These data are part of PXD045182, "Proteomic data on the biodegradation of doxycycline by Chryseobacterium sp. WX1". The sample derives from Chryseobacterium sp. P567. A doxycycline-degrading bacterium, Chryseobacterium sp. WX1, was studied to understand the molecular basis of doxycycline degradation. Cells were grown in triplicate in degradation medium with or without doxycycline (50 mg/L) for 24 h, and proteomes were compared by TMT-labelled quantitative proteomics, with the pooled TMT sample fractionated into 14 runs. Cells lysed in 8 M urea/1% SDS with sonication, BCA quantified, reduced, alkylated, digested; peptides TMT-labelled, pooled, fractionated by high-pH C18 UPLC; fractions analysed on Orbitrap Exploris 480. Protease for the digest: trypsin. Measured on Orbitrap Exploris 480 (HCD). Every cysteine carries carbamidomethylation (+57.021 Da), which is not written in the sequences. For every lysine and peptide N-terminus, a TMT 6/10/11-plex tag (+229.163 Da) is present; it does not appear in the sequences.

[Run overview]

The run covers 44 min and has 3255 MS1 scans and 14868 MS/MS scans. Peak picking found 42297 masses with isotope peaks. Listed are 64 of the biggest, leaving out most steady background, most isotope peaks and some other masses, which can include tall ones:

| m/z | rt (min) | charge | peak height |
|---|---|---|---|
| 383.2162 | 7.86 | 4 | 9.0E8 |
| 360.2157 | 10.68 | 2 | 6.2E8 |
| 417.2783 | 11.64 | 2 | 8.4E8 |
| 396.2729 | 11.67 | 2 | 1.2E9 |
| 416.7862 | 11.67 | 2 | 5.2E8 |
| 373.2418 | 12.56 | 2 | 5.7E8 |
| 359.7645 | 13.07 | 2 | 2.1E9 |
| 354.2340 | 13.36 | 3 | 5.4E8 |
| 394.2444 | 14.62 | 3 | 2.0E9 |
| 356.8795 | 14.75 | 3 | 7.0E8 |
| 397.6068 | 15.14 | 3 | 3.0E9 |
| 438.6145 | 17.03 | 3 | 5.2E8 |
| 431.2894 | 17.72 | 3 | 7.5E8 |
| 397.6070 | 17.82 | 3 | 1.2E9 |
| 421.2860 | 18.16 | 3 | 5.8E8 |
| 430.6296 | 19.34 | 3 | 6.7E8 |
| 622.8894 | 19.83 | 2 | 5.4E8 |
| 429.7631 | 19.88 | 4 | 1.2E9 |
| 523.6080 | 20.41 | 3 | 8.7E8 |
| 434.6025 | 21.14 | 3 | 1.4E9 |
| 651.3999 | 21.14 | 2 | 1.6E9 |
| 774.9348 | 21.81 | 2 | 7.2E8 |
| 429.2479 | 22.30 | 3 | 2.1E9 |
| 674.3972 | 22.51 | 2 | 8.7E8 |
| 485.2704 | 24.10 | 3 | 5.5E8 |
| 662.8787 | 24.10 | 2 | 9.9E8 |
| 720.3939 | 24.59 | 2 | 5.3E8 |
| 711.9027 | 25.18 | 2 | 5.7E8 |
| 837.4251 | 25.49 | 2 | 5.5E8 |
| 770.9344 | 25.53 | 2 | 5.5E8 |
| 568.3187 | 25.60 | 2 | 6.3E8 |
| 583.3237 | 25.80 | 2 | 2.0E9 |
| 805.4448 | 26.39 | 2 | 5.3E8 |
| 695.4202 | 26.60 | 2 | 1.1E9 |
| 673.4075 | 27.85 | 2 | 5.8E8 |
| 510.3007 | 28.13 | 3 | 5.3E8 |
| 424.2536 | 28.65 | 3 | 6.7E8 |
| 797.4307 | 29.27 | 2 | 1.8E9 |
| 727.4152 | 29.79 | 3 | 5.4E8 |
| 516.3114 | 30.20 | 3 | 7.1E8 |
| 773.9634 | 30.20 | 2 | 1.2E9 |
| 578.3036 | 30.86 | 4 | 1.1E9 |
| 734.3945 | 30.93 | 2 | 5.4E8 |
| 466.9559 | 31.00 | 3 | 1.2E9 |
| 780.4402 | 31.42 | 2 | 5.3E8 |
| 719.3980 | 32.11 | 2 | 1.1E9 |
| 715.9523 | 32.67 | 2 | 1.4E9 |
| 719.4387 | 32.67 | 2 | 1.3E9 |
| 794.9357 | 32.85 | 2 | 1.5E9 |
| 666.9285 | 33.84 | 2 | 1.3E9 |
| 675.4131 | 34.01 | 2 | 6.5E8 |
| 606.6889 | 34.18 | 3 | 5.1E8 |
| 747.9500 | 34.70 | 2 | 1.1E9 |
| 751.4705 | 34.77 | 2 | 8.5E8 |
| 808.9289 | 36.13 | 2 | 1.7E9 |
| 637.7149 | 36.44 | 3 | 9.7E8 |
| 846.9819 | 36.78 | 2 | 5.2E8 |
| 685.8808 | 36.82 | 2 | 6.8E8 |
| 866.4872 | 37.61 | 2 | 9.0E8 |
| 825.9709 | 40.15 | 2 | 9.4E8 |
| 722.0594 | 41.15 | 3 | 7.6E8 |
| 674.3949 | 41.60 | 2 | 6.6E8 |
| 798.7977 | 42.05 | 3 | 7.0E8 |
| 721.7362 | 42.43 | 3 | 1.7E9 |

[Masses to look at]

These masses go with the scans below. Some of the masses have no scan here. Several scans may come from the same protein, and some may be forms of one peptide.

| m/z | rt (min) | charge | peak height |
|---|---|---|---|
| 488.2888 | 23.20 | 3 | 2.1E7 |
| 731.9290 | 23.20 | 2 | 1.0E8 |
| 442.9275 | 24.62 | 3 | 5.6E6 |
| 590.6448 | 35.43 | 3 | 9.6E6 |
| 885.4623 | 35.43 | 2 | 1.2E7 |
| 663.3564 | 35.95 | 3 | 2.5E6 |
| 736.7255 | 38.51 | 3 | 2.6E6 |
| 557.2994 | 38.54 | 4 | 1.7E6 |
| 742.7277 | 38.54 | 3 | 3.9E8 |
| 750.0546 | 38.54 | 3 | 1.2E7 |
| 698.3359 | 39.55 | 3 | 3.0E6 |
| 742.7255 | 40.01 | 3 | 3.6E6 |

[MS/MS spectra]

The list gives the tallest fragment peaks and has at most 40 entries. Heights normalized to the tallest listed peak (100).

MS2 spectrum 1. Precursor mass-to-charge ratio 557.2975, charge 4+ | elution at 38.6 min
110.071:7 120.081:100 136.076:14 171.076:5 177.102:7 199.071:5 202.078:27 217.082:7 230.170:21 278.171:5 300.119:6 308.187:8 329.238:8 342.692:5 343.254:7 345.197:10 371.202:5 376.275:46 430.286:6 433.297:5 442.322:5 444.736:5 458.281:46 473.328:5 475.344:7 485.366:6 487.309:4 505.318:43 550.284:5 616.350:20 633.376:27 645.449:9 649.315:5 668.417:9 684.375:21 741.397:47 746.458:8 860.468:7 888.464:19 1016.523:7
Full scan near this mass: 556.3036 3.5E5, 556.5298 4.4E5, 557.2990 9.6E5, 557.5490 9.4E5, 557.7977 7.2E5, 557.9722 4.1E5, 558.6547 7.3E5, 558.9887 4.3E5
Annotation:
120.081: immonium F
199.071: internal SE-H2O
217.082: internal SE
230.170: cleaved tag
308.187: y3-H2O(2+)
345.197: b1
376.275: y1
430.286: a2
458.281: b2
487.309: y2-H2O
505.318: y2
616.350: y3-NH3
633.376: y3
684.375: b4
741.397: b5
746.458: y4
860.468: a6
888.464: b6
1016.523: b7
Putative IDs: {"DLPEGFQTSEFLQEK": 0.99}
Protein: Acetyl-coenzyme A carboxylase carboxyl transferase subunit beta (accD, A0AAD1DWL6, Chryseobacterium indologenes)

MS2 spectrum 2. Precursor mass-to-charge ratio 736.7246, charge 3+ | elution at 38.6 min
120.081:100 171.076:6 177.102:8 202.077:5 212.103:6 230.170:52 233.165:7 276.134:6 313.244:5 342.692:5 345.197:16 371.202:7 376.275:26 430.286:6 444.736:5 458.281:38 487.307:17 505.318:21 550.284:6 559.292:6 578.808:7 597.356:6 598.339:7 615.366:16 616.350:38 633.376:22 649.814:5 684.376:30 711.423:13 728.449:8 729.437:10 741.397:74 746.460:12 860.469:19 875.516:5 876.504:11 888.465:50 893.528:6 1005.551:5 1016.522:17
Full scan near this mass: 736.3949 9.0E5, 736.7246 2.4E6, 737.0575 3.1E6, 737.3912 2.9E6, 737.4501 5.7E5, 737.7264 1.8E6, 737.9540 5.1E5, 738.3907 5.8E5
Annotation:
120.081: immonium F
171.076: internal T(-18.01)S
212.103: internal QT(-18.01)
230.170: cleaved tag
276.134: internal FQ
345.197: b1
376.275: y1
430.286: a2
458.281: b2
487.307: y2-H2O
505.318: y2
615.366: y3-H2O
616.350: y3-NH3
633.376: y3
684.376: b4
728.449: y4-H2O
729.437: y4-NH3
741.397: b5
746.460: y4
860.469: a6
875.516: y5-H2O
876.504: y5-NH3
888.465: b6
893.528: y5
1005.551: y6-NH3
1016.522: b7
Putative IDs: {"DLPEGFQT(-18.01)SEFLQEK": 0.50, "DLPEGFQTS(-18.01)EFLQEK": 0.25, "DLPEGFQTSE(-18.01)FLQEK": 0.10}
Protein: Acetyl-coenzyme A carboxylase carboxyl transferase subunit beta (accD, A0AAD1DWL6, Chryseobacterium indologenes)

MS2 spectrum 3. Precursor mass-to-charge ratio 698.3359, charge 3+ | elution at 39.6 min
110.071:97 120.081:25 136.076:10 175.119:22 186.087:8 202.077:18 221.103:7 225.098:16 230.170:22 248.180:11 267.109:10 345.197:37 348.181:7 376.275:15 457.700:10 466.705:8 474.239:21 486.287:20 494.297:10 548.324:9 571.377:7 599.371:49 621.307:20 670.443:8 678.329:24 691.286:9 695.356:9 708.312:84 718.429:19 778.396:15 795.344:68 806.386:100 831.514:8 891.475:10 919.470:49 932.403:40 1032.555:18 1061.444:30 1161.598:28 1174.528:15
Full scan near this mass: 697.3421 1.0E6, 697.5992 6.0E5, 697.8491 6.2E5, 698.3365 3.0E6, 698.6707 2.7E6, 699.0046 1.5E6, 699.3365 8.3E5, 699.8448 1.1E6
Annotation: none
Putative IDs: not identified

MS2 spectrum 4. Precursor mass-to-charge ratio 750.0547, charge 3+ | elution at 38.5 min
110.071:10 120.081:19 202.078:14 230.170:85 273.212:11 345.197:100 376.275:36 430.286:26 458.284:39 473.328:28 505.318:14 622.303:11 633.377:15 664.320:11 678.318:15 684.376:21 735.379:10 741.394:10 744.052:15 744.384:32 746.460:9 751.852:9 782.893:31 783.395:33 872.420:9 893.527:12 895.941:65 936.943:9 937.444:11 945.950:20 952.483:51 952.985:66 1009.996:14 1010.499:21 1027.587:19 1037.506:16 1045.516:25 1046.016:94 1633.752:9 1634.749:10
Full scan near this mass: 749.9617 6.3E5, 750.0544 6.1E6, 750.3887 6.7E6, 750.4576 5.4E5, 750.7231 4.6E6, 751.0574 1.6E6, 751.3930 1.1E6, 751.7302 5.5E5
Compared with scan 1, this peptide measures about 21.98 Da heavier. The peaks in common include that scan's b1, b2, b4, b5, y1, y2, y3 and y4.
Annotation:
120.081: immonium F
230.170: cleaved tag
345.197: b1
376.275: y1
430.286: a2
458.284: b2
505.318: y2
633.377: y3
684.376: b4
741.394: b5
744.052: parent-H2O(3+)
744.384: parent-NH3(3+)
746.460: y4
782.893: y11(2+)
783.395: y11(2+) 13C
893.527: y5
895.941: y13(2+)
952.483: y14(2+)
952.985: y14(2+) 13C
Putative IDs: {"DLPEGFQTSEFLQEK + a sodium ion in place of a proton (+21.982 Da) (site open)": 0.90}
Protein: Acetyl-coenzyme A carboxylase carboxyl transferase subunit beta (accD, A0AAD1DWL6, Chryseobacterium indologenes)

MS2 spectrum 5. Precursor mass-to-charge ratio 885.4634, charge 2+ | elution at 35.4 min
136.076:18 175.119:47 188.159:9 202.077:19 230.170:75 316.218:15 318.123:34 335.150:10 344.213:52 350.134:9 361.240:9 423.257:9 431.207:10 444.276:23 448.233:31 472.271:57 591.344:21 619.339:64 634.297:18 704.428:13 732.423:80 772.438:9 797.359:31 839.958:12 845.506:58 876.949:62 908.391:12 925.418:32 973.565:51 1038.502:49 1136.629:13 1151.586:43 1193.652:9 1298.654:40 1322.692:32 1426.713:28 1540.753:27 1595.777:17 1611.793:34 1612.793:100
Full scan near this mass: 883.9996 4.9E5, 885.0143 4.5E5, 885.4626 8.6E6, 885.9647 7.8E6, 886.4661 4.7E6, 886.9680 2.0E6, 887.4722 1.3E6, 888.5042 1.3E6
Annotation:
136.076: immonium Y
175.119: y1
230.170: cleaved tag
316.218: a1
318.123: y2-NH3
335.150: y2
344.213: b1
350.134: internal YGE
431.207: y3-NH3
444.276: a2
448.233: y3
472.271: b2
591.344: a3
619.339: b3
634.297: y5
704.428: a4
732.423: b4
797.359: y6
845.506: b5
876.949: parent-NH3(2+)
908.391: y7-NH3
925.418: y7
973.565: b6
1038.502: y8
1136.629: b7
1151.586: y9
1193.652: b8
1298.654: y10
1322.692: b9
1426.713: y11
Putative IDs: {"NQFLLQYGEICR": 0.99}
Protein: Crp/Fnr family transcriptional regulator (EG352_02905, A0A1Z3W091, Chryseobacterium indologenes)

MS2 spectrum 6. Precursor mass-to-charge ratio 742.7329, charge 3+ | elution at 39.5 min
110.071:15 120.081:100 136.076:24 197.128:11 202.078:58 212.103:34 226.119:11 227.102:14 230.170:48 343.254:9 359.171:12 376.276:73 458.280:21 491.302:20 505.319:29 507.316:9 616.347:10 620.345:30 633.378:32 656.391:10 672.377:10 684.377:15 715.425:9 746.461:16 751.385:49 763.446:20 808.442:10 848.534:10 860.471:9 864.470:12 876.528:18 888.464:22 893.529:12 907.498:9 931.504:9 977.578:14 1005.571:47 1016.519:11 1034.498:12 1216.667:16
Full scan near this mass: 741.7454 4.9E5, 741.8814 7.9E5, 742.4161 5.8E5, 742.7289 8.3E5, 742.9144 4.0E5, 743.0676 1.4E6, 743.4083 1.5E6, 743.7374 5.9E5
The same neutral mass as scan 1, in a different charge state. Recurring here: that scan's b2, b4, b6, b7, y1, y2, y3 and y4.
Annotation:
120.081: immonium F
230.170: cleaved tag
376.276: y1
458.280: b2
505.319: y2
616.347: y3-NH3
633.378: y3
684.377: b4
746.461: y4
860.471: a6
888.464: b6
893.529: y5
1016.519: b7
Putative IDs: {"DLPEGFQTSEFLQEK": 0.90}
Protein: Acetyl-coenzyme A carboxylase carboxyl transferase subunit beta (accD, A0AAD1DWL6, Chryseobacterium indologenes)

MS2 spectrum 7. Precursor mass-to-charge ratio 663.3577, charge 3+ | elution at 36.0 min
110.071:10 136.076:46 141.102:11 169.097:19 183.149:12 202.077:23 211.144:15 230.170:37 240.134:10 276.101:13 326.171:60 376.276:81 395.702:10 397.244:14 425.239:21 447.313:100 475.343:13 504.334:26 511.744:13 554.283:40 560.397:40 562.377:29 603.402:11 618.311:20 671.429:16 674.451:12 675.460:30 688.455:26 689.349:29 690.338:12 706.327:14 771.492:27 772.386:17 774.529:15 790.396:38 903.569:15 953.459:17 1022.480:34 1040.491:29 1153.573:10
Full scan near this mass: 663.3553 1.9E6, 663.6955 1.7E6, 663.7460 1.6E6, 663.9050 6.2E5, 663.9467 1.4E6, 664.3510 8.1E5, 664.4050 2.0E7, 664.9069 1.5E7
Annotation:
136.076: immonium Y
230.170: cleaved tag
276.101: internal M(+15.99)Q
376.276: y1
447.313: y2
560.397: y3
618.311: b3
671.429: y4-NH3
688.455: y4
689.349: b4
771.492: y5-CH4SO
772.386: b5-H2O
790.396: b5
953.459: b6
1022.480: b7-H2O
1040.491: b7
1153.573: b8
Putative IDs: {"MQEATYSLM(+15.99)QLAK": 0.99}
Protein: Acetyl-coenzyme A carboxylase carboxyl transferase subunit beta (accD, A0AAD1DWL6, Chryseobacterium indologenes)

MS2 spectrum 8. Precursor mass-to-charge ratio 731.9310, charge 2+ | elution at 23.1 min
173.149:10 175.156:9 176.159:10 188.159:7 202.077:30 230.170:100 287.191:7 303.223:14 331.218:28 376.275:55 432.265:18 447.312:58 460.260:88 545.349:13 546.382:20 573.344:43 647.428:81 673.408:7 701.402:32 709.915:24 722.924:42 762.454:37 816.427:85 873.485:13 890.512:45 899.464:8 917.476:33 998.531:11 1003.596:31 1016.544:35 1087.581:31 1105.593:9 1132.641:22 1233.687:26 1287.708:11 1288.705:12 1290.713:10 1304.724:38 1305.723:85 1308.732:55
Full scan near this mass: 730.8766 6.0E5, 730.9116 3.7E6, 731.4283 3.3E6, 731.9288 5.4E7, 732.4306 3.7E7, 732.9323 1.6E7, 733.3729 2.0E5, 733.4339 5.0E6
Annotation:
230.170: cleaved tag
303.223: a1
331.218: b1
376.275: y1
432.265: a2
447.312: y2
460.260: b2
545.349: a3
546.382: y3
573.344: b3
647.428: y4
673.408: a4
701.402: b4
722.924: parent-H2O(2+)
762.454: y5
816.427: b5
873.485: y6-NH3
890.512: y6
899.464: b6-H2O
917.476: b6
998.531: b7-H2O
1003.596: y7
1016.544: b7
1087.581: b8
1132.641: y8
Putative IDs: {"TEIQDTVAK": 0.99}
Protein: Acetyl-coenzyme A carboxylase carboxyl transferase subunit beta (accD, A0AAD1DWL6, Chryseobacterium indologenes)

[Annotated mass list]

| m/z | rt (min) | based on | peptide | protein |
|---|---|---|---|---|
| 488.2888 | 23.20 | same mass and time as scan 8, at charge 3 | TEIQDTVAK | accD |
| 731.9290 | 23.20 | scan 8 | TEIQDTVAK | accD |
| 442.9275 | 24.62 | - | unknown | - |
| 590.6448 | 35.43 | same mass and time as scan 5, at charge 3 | NQFLLQYGEICR | Crp/Fnr family transcriptional regulator (A0A1Z3W091) |
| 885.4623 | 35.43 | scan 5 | NQFLLQYGEICR | Crp/Fnr family transcriptional regulator (A0A1Z3W091) |
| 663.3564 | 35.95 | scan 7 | MQEATYSLM(+15.99)QLAK | accD |
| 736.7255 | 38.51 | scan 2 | DLPEGFQT(-18.01)SEFLQEK (site uncertain) | accD |
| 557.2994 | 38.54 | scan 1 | DLPEGFQTSEFLQEK | accD |
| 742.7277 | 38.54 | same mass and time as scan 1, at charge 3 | DLPEGFQTSEFLQEK | accD |
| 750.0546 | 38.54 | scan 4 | DLPEGFQTSEFLQEK, carrying a sodium ion in place of a proton (+21.982 Da) at an undetermined site | accD |
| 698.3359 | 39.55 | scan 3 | unknown | - |
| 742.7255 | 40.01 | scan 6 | DLPEGFQTSEFLQEK | accD |

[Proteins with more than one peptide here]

- Scans 1, 2, 4, 6, 7 and 8: 3 peptides of Acetyl-coenzyme A carboxylase carboxyl transferase subunit beta (accD, A0AAD1DWL6, Chryseobacterium indologenes). These scans cover residues 170-182, 243-257 and 267-275 of its 284 residues.